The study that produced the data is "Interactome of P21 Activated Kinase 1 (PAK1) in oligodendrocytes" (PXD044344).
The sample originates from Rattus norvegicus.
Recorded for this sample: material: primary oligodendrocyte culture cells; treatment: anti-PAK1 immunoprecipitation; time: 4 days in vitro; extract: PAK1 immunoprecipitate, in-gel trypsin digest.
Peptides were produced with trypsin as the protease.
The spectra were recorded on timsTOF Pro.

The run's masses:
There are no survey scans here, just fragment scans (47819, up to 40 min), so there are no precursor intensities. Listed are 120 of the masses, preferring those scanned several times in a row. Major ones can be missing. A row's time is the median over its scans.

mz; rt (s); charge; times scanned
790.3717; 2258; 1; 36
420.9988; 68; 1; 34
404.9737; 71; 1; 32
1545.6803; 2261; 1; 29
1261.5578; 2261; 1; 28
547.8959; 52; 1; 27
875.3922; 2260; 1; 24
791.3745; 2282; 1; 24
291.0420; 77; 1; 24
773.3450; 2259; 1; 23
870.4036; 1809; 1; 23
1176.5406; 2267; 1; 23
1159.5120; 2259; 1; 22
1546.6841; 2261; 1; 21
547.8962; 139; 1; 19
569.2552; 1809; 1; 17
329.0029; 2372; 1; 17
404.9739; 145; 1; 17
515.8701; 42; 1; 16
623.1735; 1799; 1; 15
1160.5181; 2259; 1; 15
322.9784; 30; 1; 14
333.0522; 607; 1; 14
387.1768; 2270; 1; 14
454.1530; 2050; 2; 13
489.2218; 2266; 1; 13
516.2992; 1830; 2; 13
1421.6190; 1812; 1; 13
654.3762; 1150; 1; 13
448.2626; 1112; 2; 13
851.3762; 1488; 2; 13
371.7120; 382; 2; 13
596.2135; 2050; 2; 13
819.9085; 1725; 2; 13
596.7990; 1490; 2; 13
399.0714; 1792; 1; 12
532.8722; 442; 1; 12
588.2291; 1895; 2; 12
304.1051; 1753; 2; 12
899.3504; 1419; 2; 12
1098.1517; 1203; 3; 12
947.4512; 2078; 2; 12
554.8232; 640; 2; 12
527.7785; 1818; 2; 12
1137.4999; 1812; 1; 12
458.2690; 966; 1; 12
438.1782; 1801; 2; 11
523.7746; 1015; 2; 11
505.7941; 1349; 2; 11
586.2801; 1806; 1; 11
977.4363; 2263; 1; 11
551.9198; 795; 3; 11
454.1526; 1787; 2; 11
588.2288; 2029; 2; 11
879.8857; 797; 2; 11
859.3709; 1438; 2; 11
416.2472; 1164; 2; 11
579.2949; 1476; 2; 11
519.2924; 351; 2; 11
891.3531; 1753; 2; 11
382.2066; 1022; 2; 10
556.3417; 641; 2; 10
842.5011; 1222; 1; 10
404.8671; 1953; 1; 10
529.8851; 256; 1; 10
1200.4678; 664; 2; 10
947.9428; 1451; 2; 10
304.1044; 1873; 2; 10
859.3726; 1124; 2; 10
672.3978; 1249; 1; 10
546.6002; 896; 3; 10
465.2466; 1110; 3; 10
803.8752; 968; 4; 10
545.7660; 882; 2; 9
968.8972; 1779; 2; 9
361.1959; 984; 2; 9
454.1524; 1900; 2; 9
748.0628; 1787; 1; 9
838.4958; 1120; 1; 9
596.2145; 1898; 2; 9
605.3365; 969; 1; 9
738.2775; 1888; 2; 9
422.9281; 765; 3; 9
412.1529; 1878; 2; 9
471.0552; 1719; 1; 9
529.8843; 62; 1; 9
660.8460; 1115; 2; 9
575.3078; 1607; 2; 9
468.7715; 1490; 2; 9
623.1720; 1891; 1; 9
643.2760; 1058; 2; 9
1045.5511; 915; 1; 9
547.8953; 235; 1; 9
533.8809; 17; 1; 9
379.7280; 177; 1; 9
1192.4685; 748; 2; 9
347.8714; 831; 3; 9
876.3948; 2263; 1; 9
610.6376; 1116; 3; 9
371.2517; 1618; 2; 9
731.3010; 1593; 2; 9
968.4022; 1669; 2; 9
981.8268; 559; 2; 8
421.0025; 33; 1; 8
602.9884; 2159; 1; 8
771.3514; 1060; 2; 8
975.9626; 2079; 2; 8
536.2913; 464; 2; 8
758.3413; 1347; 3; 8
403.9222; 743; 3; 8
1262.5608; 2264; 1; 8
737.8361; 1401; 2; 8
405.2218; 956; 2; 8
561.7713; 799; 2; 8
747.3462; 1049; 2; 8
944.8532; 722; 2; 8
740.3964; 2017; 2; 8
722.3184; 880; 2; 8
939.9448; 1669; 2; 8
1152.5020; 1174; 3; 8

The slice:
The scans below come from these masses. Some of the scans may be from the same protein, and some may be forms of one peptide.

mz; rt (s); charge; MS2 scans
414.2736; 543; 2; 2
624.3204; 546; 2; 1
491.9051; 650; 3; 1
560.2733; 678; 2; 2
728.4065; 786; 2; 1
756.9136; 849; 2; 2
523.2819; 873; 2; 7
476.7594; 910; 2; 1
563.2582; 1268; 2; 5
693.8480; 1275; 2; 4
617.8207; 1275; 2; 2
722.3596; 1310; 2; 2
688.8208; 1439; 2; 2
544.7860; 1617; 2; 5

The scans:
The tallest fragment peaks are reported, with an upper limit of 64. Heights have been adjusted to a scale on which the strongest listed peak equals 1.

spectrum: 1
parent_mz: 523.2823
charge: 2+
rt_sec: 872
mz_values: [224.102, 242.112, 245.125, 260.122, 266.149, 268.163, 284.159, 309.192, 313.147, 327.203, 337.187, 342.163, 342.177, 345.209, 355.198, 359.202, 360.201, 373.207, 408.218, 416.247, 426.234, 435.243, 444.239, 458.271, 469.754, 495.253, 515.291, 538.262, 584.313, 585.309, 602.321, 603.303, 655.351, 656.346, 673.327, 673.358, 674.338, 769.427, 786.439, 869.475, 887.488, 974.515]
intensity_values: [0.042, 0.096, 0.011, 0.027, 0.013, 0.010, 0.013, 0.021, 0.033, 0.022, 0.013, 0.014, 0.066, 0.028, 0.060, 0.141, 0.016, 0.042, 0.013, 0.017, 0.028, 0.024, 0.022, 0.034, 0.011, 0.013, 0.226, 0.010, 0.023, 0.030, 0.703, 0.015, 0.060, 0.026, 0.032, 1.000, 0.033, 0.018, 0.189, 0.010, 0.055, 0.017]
Fragment ions: 359.20 [y_3] | 458.27 [y_4] | 515.29 [y_5] | 602.32 [y_6] | 673.36 [y_7] | 337.19 [y_7 2+] | 786.44 [y_8] | 887.49 [y_9] | 974.52 [y_10] | 260.12 [b_3] | 373.21 [b_4] | 444.24 [b_5] | 245.13 [y_2-NH3] | 342.18 [y_3-NH3] | 584.31 [y_6-H2O] | 655.35 [y_7-H2O] | 769.43 [y_8-NH3] | 869.48 [y_9-H2O] | 435.24 [y_9-H2O 2+] | 242.11 [b_3-H2O] | 355.20 [b_4-H2O] | 426.23 [b_5-H2O] | 345.21 [a_4] | 416.25 [a_5] | 266.15 [internal VPS-H2O] | 284.16 [internal VPS]
Top candidate: ASTLASGVPSR
Confidence in the match: 0.99

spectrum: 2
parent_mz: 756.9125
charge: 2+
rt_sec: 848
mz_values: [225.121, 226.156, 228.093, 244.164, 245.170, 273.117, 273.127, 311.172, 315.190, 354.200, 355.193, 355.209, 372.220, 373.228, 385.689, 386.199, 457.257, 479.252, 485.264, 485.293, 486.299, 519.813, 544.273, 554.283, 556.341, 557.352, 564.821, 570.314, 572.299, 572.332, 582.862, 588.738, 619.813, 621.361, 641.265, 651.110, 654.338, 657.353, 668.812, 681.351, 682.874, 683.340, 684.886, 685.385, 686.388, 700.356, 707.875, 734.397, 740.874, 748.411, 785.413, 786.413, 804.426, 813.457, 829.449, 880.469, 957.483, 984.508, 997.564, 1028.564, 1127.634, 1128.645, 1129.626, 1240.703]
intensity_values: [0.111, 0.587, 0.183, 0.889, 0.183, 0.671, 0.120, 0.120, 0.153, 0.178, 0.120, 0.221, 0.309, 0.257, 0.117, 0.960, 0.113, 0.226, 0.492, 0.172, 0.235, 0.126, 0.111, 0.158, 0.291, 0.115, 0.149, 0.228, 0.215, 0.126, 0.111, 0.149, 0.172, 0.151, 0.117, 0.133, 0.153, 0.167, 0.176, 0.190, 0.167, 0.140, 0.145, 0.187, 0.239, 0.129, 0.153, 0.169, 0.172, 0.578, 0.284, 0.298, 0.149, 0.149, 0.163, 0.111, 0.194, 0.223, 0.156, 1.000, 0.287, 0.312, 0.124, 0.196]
Fragment ions: 244.16 [y_2] | 372.22 [y_3] | 556.34 [y_5] | 685.39 [y_6] | 1028.56 [y_9] | 1127.63 [y_10] | 1240.70 [y_11] | 684.89 [y_12 2+] | 273.12 [b_2] | 386.20 [b_3] | 485.26 [b_4] | 572.30 [b_5] | 700.36 [b_6] | 957.48 [b_8] | 479.25 [b_8 2+] | 355.19 [y_3-NH3] | 554.28 [b_5-H2O] | 683.34 [b_6-NH3] | 748.41 [parent-NH3 2+] | 1128.65 [y_10 isotope]
Top candidate: (+57.02)-SQLVSQKEAIQPK
Confidence in the match: 0.90

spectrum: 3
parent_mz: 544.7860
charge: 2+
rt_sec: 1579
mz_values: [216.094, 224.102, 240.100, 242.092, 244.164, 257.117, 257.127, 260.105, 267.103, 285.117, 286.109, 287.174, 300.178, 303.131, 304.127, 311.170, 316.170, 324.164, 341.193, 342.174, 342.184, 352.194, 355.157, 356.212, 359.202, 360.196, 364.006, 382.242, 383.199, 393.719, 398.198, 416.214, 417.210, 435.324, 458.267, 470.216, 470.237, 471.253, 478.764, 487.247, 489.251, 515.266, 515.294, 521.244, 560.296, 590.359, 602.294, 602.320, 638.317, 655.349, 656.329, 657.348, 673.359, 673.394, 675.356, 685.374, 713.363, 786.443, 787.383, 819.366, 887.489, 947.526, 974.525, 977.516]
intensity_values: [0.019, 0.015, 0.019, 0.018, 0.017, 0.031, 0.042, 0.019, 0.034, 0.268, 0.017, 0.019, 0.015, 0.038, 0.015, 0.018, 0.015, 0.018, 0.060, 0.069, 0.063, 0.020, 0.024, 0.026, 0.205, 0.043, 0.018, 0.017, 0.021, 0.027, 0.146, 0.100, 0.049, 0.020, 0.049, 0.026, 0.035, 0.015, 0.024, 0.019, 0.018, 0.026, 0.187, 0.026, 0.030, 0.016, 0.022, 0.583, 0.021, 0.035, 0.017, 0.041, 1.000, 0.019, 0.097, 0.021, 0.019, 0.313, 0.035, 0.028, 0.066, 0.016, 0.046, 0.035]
Relative to scan 1, this peptide measures about 43.01 Da heavier. Recurring here: that scan's y_3, y_4, y_5, y_6, y_7, y_8, y_9 and y_10. Shifted by that mass: that scan's b_3 to 303.13, b_4 to 416.21, b_5 to 487.25.
Fragment ions: 359.20 [y_3] | 458.27 [y_4] | 515.29 [y_5] | 602.32 [y_6] | 673.36 [y_7] | 786.44 [y_8] | 393.72 [y_8 2+] | 887.49 [y_9] | 974.53 [y_10] | 303.13 [b_3] | 416.21 [b_4] | 487.25 [b_5] | 341.19 [y_3-H2O] | 342.17 [y_3-NH3] | 655.35 [y_7-H2O] | 656.33 [y_7-NH3] | 478.76 [y_10-H2O 2+] | 285.12 [b_3-H2O] | 398.20 [b_4-H2O]
Top candidate: (+43.01)-ASTLASGVPSR
Confidence in the match: 0.85

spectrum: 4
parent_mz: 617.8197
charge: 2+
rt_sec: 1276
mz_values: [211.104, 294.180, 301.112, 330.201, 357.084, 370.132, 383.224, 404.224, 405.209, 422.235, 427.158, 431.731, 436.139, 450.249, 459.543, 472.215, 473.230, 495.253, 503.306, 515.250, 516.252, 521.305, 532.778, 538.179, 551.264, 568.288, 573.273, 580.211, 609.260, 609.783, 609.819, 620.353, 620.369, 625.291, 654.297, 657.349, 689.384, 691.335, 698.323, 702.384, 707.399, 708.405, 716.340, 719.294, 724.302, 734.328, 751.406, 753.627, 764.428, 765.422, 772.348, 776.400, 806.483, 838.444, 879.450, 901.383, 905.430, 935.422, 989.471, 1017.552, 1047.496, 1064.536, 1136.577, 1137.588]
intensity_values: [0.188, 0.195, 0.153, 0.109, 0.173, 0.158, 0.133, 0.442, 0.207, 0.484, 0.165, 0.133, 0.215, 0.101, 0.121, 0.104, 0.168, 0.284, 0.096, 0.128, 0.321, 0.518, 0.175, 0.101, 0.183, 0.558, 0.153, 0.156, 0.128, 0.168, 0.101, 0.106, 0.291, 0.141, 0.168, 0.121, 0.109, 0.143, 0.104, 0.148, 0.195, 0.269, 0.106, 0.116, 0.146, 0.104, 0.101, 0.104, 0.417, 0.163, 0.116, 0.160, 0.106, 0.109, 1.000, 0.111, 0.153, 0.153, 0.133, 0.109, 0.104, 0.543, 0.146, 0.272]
Fragment ions: 294.18 [y_2] | 422.24 [y_3] | 521.31 [y_4] | 620.37 [y_5] | 707.40 [y_6] | 764.43 [y_7] | 879.45 [y_8] | 1064.54 [y_10] | 532.78 [y_10 2+] | 568.29 [y_11 2+] | 404.22 [y_3-H2O] | 405.21 [y_3-NH3] | 689.38 [y_6-H2O] | 495.25 [y_9-H2O 2+] | 1047.50 [y_10-NH3] | 301.11 [internal GQD]
Top candidate: VAGQDGSVVQFK
Confidence in the match: 0.75
Other contenders: AVGQDGSVVQFK - 0.25
Another sequence also explains some of the peaks.

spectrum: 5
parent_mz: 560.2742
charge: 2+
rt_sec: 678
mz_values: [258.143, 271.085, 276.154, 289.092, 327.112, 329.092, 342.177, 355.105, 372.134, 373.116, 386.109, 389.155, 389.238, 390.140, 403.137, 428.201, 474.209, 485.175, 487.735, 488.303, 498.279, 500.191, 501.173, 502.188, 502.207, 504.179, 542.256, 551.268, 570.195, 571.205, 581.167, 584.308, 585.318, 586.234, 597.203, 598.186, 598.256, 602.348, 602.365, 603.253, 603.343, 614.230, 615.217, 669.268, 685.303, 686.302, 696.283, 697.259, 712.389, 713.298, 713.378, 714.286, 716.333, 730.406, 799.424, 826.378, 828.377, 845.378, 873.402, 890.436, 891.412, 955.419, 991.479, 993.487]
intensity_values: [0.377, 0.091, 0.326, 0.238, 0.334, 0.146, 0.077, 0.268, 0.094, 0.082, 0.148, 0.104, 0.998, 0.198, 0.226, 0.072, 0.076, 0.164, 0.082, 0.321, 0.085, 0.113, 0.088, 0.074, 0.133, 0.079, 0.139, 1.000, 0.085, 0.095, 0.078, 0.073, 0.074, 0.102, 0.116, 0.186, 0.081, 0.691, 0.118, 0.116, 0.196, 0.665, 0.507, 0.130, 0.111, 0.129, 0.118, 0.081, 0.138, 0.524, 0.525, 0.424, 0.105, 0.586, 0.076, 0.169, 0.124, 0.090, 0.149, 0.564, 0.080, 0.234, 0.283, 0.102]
Fragment ions: 276.15 [y_2] | 389.24 [y_3] | 488.30 [y_4] | 602.35 [y_5] | 730.41 [y_6] | 890.44 [y_7] | 991.48 [y_8] | 390.14 [b_3] | 258.14 [y_2-H2O] | 585.32 [y_5-NH3] | 712.39 [y_6-H2O] | 713.38 [y_6-NH3] | 873.40 [y_7-NH3] | 487.74 [y_8-NH3 2+] | 372.13 [b_3-H2O] | 373.12 [b_3-NH3] | 500.19 [b_4-H2O] | 501.17 [b_4-NH3] | 614.23 [b_5-H2O] | 615.22 [b_5-NH3] | 713.30 [b_6-H2O] | 714.29 [b_6-NH3] | 826.38 [b_7-H2O] | 955.42 [b_8-H2O] | 551.27 [parent-H2O 2+] | 289.09 [internal C(+57.02)Q] | 342.18 [internal QNV] | 403.14 [internal C(+57.02)QN] | 502.21 [internal C(+57.02)QNV]
Top candidate: QTC(+57.02)QNVLEK
Confidence in the match: 0.99

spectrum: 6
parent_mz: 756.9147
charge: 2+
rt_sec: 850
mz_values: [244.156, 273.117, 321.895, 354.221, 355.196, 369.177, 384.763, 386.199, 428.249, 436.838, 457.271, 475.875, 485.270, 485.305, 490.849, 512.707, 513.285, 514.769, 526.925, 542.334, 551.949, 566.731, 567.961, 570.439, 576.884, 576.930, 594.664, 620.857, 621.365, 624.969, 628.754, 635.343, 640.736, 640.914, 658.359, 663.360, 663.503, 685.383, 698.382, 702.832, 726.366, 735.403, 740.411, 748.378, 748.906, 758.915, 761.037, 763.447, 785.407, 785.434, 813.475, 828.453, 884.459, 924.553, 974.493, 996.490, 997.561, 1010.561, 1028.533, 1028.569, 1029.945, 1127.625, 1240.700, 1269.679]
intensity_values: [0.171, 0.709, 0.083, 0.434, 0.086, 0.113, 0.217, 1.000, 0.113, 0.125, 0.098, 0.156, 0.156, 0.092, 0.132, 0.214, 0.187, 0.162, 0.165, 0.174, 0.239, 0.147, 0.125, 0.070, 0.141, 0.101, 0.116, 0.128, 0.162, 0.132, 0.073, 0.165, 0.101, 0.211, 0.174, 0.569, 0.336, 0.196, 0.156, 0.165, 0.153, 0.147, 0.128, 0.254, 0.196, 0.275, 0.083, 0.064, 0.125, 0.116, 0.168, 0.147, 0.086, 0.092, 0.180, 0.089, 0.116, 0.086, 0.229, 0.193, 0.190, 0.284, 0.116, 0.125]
The same precursor as scan 2 and at about the same time. The peaks in common include scan 2's b_2, b_3, b_4, y_6, y_9, y_10 and y_11.
Fragment ions: 485.31 [y_4] | 685.38 [y_6] | 813.48 [y_7] | 1028.57 [y_9] | 1127.63 [y_10] | 1240.70 [y_11] | 620.86 [y_11 2+] | 273.12 [b_2] | 386.20 [b_3] | 485.27 [b_4] | 828.45 [b_7] | 1028.53 [b_9] | 514.77 [b_9 2+] | 1269.68 [b_11] | 635.34 [b_11 2+] | 355.20 [y_3-NH3] | 1010.56 [y_9-H2O] | 369.18 [b_3-NH3] | 457.27 [a_4] | 428.25 [internal QLVS]
Top candidate: (+57.02)-SQLVSQKEAIQPK
Confidence in the match: 0.55

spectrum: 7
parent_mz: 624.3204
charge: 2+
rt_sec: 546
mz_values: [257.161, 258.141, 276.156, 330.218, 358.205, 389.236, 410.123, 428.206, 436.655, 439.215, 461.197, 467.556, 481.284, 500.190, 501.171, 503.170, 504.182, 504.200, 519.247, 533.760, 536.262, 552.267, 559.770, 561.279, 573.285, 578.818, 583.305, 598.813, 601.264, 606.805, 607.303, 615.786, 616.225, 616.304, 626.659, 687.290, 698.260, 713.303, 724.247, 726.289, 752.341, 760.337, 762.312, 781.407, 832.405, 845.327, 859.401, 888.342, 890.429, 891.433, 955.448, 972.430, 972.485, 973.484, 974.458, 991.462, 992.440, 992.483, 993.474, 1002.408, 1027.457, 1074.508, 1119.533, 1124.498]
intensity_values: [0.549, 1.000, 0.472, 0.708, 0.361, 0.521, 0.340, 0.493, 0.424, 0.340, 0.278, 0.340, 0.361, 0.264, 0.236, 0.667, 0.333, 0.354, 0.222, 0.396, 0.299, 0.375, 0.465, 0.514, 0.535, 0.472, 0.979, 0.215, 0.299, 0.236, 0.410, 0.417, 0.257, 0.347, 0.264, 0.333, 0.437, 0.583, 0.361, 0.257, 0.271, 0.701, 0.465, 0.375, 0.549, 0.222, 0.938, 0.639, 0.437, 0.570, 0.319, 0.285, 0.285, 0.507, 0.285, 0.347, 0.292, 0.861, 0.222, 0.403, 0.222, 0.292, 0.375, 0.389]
Relative to scan 5, this peptide measures about 128.09 Da heavier. The peaks in common include scan 5's y_2, y_3, y_7 and y_8.
Fragment ions: 276.16 [y_2] | 389.24 [y_3] | 890.43 [y_7] | 991.46 [y_8] | 1119.53 [y_9] | 257.16 [b_2] | 358.21 [b_3] | 760.34 [b_6] | 859.40 [b_7] | 972.49 [b_8] | 258.14 [y_2-H2O] | 973.48 [y_8-H2O] | 974.46 [y_8-NH3] | 955.45 [b_8-NH3] | 330.22 [a_3] | 504.18 [internal TC(+57.02)QN]
Top candidate: KQTC(+57.02)QNVLEK
Confidence in the match: 0.98

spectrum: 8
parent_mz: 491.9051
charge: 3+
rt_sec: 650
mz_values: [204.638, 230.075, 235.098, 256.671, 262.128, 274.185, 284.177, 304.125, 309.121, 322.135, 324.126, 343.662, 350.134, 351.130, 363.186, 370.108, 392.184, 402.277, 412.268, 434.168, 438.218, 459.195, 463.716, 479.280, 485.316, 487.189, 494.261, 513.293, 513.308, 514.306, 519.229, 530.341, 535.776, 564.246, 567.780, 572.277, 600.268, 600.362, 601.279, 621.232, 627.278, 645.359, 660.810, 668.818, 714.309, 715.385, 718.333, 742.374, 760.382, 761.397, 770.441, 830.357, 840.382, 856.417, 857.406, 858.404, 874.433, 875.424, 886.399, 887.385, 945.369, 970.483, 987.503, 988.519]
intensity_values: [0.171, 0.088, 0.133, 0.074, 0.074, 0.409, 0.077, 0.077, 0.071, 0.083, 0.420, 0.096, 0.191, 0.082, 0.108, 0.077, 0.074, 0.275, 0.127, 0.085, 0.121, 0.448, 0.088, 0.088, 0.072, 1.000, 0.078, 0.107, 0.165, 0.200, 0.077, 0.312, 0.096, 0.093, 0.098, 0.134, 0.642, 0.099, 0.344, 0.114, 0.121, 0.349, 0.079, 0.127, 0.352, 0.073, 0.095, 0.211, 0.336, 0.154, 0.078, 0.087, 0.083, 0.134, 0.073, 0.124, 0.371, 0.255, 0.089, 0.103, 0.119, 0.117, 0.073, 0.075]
Fragment ions: 274.19 [y_2] | 402.28 [y_3] | 530.34 [y_4] | 645.36 [y_5] | 760.38 [y_6] | 874.43 [y_7] | 987.50 [y_8] | 494.26 [y_8 2+] | 668.82 [y_11 2+] | 324.13 [b_3] | 487.19 [b_4] | 600.27 [b_5] | 714.31 [b_6] | 513.31 [y_4-NH3] | 742.37 [y_6-H2O] | 856.42 [y_7-H2O] | 857.41 [y_7-NH3] | 970.48 [y_8-NH3] | 235.10 [b_4-H2O 2+] | 459.20 [a_4] | 572.28 [a_5] | 230.08 [internal ND]
Top candidate: HADYLNDDQKVR
Confidence in the match: 0.99

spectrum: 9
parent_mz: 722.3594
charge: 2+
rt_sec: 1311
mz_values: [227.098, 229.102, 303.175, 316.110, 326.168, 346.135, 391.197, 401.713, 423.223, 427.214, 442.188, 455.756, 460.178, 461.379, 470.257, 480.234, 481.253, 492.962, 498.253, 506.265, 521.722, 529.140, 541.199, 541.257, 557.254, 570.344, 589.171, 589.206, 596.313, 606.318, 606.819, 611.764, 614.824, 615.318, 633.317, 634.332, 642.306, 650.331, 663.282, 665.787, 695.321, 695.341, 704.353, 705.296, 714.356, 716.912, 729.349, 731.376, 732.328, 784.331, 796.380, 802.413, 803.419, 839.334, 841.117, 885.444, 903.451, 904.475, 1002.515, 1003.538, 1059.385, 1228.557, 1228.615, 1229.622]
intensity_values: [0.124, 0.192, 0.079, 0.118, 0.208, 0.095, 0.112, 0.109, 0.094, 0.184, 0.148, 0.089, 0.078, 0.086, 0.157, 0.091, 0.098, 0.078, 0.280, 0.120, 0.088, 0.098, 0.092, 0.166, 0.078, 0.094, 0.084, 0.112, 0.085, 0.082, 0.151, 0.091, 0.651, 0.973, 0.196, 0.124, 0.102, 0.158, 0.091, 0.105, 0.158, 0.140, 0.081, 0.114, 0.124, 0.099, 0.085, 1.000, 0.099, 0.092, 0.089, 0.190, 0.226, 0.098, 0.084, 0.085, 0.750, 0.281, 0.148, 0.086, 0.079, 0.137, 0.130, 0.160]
Fragment ions: 506.27 [y_4] | 634.33 [y_6] | 731.38 [y_7] | 802.41 [y_8] | 401.71 [y_8 2+] | 903.45 [y_9] | 1002.52 [y_10] | 1228.62 [y_12] | 614.82 [y_12 2+] | 650.33 [y_13 2+] | 442.19 [b_4] | 541.26 [b_5] | 642.31 [b_6] | 714.36 [y_7-NH3] | 885.44 [y_9-H2O] | 695.34 [b_7-H2O] | 326.17 [internal PEV] | 427.21 [internal PEVT] | 498.25 [internal PEVTA] | 1229.62 [y_12 isotope]
Top candidate: (+57.02)-SAPEVTAPGAPAYR
Confidence in the match: 0.85

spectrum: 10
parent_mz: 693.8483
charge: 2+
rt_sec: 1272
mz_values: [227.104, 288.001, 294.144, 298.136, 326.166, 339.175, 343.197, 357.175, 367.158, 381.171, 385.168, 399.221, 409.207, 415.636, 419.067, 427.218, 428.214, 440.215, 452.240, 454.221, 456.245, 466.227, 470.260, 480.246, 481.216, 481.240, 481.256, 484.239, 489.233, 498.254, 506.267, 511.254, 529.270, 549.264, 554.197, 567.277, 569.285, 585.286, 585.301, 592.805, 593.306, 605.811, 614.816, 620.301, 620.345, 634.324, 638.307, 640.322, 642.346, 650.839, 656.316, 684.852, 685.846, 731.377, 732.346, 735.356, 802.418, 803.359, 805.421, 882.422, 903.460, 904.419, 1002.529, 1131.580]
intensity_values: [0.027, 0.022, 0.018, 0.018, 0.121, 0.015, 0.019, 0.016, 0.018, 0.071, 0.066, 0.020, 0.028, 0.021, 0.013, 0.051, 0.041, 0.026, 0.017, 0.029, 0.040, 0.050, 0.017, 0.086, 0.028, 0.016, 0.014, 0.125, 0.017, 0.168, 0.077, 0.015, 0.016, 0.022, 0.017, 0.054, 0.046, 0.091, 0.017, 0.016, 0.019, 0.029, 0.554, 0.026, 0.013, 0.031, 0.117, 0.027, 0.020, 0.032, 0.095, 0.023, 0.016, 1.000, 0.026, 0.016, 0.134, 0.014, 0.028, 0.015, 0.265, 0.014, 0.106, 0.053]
Relative to scan 9, the neutral mass is about 57.02 Da lighter. The peaks in common include scan 9's y_4, y_6, y_7, y_8, y_9, y_10 and y_12 2+. Shifted by that mass: that scan's b_4 to 385.17, b_5 to 484.24, b_6 to 585.29.
Fragment ions: 506.27 [y_4] | 634.32 [y_6] | 731.38 [y_7] | 802.42 [y_8] | 903.46 [y_9] | 452.24 [y_9 2+] | 1002.53 [y_10] | 1131.58 [y_11] | 614.82 [y_12 2+] | 385.17 [b_4] | 484.24 [b_5] | 585.29 [b_6] | 656.32 [b_7] | 489.23 [y_4-NH3] | 605.81 [y_12-H2O 2+] | 367.16 [b_4-H2O] | 466.23 [b_5-H2O] | 567.28 [b_6-H2O] | 638.31 [b_7-H2O] | 735.36 [b_8-H2O] | 357.18 [a_4] | 456.25 [a_5] | 684.85 [parent-H2O 2+] | 298.14 [internal APE] | 326.17 [internal PEV] | 427.22 [internal PEVT] | 498.25 [internal PEVTA]
Top candidate: SAPEVTAPGAPAYR
Confidence in the match: 0.99

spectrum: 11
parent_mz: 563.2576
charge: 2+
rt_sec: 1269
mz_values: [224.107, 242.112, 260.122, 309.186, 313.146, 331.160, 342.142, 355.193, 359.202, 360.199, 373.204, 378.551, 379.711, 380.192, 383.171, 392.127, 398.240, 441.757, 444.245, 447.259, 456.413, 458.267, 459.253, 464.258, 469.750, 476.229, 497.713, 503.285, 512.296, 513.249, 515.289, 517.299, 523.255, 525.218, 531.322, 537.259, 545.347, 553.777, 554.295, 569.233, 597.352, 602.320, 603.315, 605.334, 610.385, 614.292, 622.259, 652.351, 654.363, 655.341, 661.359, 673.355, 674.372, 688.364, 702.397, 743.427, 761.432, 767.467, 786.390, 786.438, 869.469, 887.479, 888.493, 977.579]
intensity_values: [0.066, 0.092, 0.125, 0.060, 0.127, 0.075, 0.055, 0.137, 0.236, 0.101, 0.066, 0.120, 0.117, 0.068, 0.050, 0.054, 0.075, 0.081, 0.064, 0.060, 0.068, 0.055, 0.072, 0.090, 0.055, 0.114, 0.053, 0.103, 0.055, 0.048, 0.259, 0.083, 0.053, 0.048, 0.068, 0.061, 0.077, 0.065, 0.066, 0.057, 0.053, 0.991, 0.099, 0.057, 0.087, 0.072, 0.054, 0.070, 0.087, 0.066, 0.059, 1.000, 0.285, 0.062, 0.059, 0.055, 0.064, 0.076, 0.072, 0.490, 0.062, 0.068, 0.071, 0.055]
Against scan 1, this peptide measures about 79.95 Da heavier. Recurring here: scan 1's y_3, y_4, y_5, y_6, y_7, y_8 and y_9.
Fragment ions: 359.20 [y_3] | 458.27 [y_4] | 515.29 [y_5] | 602.32 [y_6] | 673.36 [y_7] | 786.44 [y_8] | 887.48 [y_9] | 444.25 [y_9 2+] | 655.34 [y_7-H2O] | 869.47 [y_9-H2O] | 242.11 [b_3-H3PO4] | 355.19 [b_4-H3PO4] | 373.20 [internal TLAS]
Top candidate: AS(+79.97)TLASGVPSR
Confidence in the match: 0.80
Other contenders: AST(+79.97)LASGVPSR - 0.05
The doubt is over which residue is modified.

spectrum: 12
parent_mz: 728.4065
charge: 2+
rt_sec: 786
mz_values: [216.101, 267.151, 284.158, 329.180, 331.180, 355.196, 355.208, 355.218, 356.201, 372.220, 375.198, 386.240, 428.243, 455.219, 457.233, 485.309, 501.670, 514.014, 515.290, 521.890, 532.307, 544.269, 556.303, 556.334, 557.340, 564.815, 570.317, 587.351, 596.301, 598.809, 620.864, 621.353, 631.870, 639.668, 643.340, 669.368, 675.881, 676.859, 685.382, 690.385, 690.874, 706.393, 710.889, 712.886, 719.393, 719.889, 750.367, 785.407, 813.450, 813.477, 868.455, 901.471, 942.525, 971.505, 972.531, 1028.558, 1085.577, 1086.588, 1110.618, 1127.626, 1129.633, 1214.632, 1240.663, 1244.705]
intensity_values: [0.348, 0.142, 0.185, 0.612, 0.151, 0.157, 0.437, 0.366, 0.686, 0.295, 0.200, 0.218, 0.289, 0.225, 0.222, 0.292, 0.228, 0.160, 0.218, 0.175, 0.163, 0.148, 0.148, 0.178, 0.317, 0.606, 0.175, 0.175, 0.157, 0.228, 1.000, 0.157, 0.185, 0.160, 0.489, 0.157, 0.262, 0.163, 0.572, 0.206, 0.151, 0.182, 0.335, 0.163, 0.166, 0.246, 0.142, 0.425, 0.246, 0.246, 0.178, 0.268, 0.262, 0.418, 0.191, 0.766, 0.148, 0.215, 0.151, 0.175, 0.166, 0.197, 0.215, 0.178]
Compared with scan 2, the neutral mass is about 57.01 Da lighter. Shared peaks include that scan's y_3, y_5, y_6, y_9 and y_10. Moved by the same mass: scan 2's b_2 to 216.10, b_3 to 329.18, b_4 to 428.24, b_5 to 515.29, b_6 to 643.34.
Fragment ions: 372.22 [y_3] | 485.31 [y_4] | 556.33 [y_5] | 685.38 [y_6] | 813.48 [y_7] | 1028.56 [y_9] | 1127.63 [y_10] | 620.86 [y_11 2+] | 216.10 [b_2] | 329.18 [b_3] | 428.24 [b_4] | 515.29 [b_5] | 643.34 [b_6] | 971.51 [b_9] | 355.20 [y_3-NH3] | 1110.62 [y_10-NH3] | 675.88 [y_12-H2O 2+] | 719.39 [parent-H2O 2+] | 719.89 [parent-NH3 2+]
Top candidate: SQLVSQKEAIQPK
Confidence in the match: 0.99

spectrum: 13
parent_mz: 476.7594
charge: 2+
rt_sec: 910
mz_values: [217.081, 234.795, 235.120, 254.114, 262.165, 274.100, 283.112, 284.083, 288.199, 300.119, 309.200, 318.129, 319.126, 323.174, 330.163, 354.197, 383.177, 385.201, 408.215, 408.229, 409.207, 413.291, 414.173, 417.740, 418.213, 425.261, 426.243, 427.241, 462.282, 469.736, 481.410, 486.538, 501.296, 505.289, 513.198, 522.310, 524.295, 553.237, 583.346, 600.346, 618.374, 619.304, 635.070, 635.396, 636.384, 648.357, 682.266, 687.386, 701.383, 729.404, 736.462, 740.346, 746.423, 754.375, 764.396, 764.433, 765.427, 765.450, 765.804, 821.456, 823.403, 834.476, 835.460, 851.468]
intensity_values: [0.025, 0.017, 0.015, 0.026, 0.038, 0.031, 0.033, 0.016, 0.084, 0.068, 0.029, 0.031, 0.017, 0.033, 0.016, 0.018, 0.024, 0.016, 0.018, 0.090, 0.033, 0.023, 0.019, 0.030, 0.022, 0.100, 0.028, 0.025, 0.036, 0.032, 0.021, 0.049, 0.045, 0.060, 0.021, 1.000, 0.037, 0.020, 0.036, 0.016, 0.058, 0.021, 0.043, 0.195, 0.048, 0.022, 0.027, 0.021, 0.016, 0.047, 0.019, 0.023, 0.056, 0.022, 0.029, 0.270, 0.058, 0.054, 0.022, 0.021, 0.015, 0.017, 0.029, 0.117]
Fragment ions: 288.20 [y_2] | 425.26 [y_3] | 522.31 [y_4] | 635.40 [y_5] | 764.43 [y_6] | 851.47 [y_7] | 426.24 [y_7 2+] | 318.13 [b_3] | 408.23 [y_3-NH3] | 505.29 [y_4-NH3] | 618.37 [y_5-NH3] | 746.42 [y_6-H2O] | 300.12 [b_3-H2O] | 217.08 [internal SE] | 235.12 [internal PH] | 330.16 [internal SEL]
Top candidate: TSELPHLR
Confidence in the match: 0.99

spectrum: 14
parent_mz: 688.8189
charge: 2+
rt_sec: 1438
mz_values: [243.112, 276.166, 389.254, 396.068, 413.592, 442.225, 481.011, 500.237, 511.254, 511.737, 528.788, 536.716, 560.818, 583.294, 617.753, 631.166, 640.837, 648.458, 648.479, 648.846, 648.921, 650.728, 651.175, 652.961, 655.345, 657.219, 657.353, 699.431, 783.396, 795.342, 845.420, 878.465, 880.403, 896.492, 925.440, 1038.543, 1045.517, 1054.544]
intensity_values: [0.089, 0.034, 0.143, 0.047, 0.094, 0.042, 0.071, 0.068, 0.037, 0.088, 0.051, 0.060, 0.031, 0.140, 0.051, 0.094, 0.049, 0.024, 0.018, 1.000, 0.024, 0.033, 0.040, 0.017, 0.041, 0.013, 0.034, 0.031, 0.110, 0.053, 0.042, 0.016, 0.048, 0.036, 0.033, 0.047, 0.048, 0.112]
Fragment ions: 276.17 [y_2] | 389.25 [y_3] | 655.35 [y_5] | 783.40 [y_6] | 896.49 [y_7] | 583.29 [y_10-H3PO4 2+]
Top candidate: IEAS(+79.97)LQHEITR
Confidence in the match: 0.80

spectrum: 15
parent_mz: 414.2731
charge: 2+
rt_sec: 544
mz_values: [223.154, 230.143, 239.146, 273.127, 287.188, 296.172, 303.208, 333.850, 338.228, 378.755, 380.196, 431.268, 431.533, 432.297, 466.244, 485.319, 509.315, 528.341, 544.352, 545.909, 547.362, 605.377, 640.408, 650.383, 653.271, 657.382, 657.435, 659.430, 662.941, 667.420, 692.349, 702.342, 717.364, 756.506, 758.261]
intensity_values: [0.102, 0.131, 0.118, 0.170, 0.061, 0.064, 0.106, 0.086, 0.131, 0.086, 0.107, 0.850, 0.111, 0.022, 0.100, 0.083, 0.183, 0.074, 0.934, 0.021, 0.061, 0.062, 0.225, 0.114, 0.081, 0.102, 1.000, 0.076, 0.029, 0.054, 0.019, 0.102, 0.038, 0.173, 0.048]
Fragment ions: 303.21 [y_2] | 431.27 [y_3] | 544.35 [y_4] | 657.44 [y_5] | 756.51 [y_6] | 378.76 [y_6 2+] | 640.41 [y_5-NH3]
Top candidate: AVIIQKR
Confidence in the match: 0.98

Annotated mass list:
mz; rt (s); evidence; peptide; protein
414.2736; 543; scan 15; AVIIQKR; Myo5a
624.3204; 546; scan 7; KQTC(+57.02)QNVLEK; Myo5a
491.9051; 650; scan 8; HADYLNDDQKVR; a variant or close relative of Myo5a
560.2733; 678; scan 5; QTC(+57.02)QNVLEK; Myo5a
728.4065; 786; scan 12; SQLVSQKEAIQPK; Myo5a
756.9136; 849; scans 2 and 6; (+57.02)-SQLVSQKEAIQPK; Myo5a
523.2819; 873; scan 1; ASTLASGVPSR; -
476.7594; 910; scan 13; TSELPHLR; Myo5a
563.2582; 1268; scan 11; AS(+79.97)TLASGVPSR (site uncertain); -
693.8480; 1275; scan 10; SAPEVTAPGAPAYR; a variant or close relative of Myo5a
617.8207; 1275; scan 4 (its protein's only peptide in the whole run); VAGQDGSVVQFK (uncertain); Sumo3 (or a close relative), if the peptide is right (rests on one peptide)
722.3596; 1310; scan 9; (+57.02)-SAPEVTAPGAPAYR; a variant or close relative of Myo5a
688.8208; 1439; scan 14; IEAS(+79.97)LQHEITR (uncertain); Myo5a, if the peptide is right
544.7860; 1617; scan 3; (+43.01)-ASTLASGVPSR; -

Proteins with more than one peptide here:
- Scans 2, 5, 7, 8, 9, 10, 12, 13 and 15: 7 peptides of Unconventional myosin-Va (Myo5a, Q9QYF3) or of its close relatives. Scans 6 and 14 may belong here too.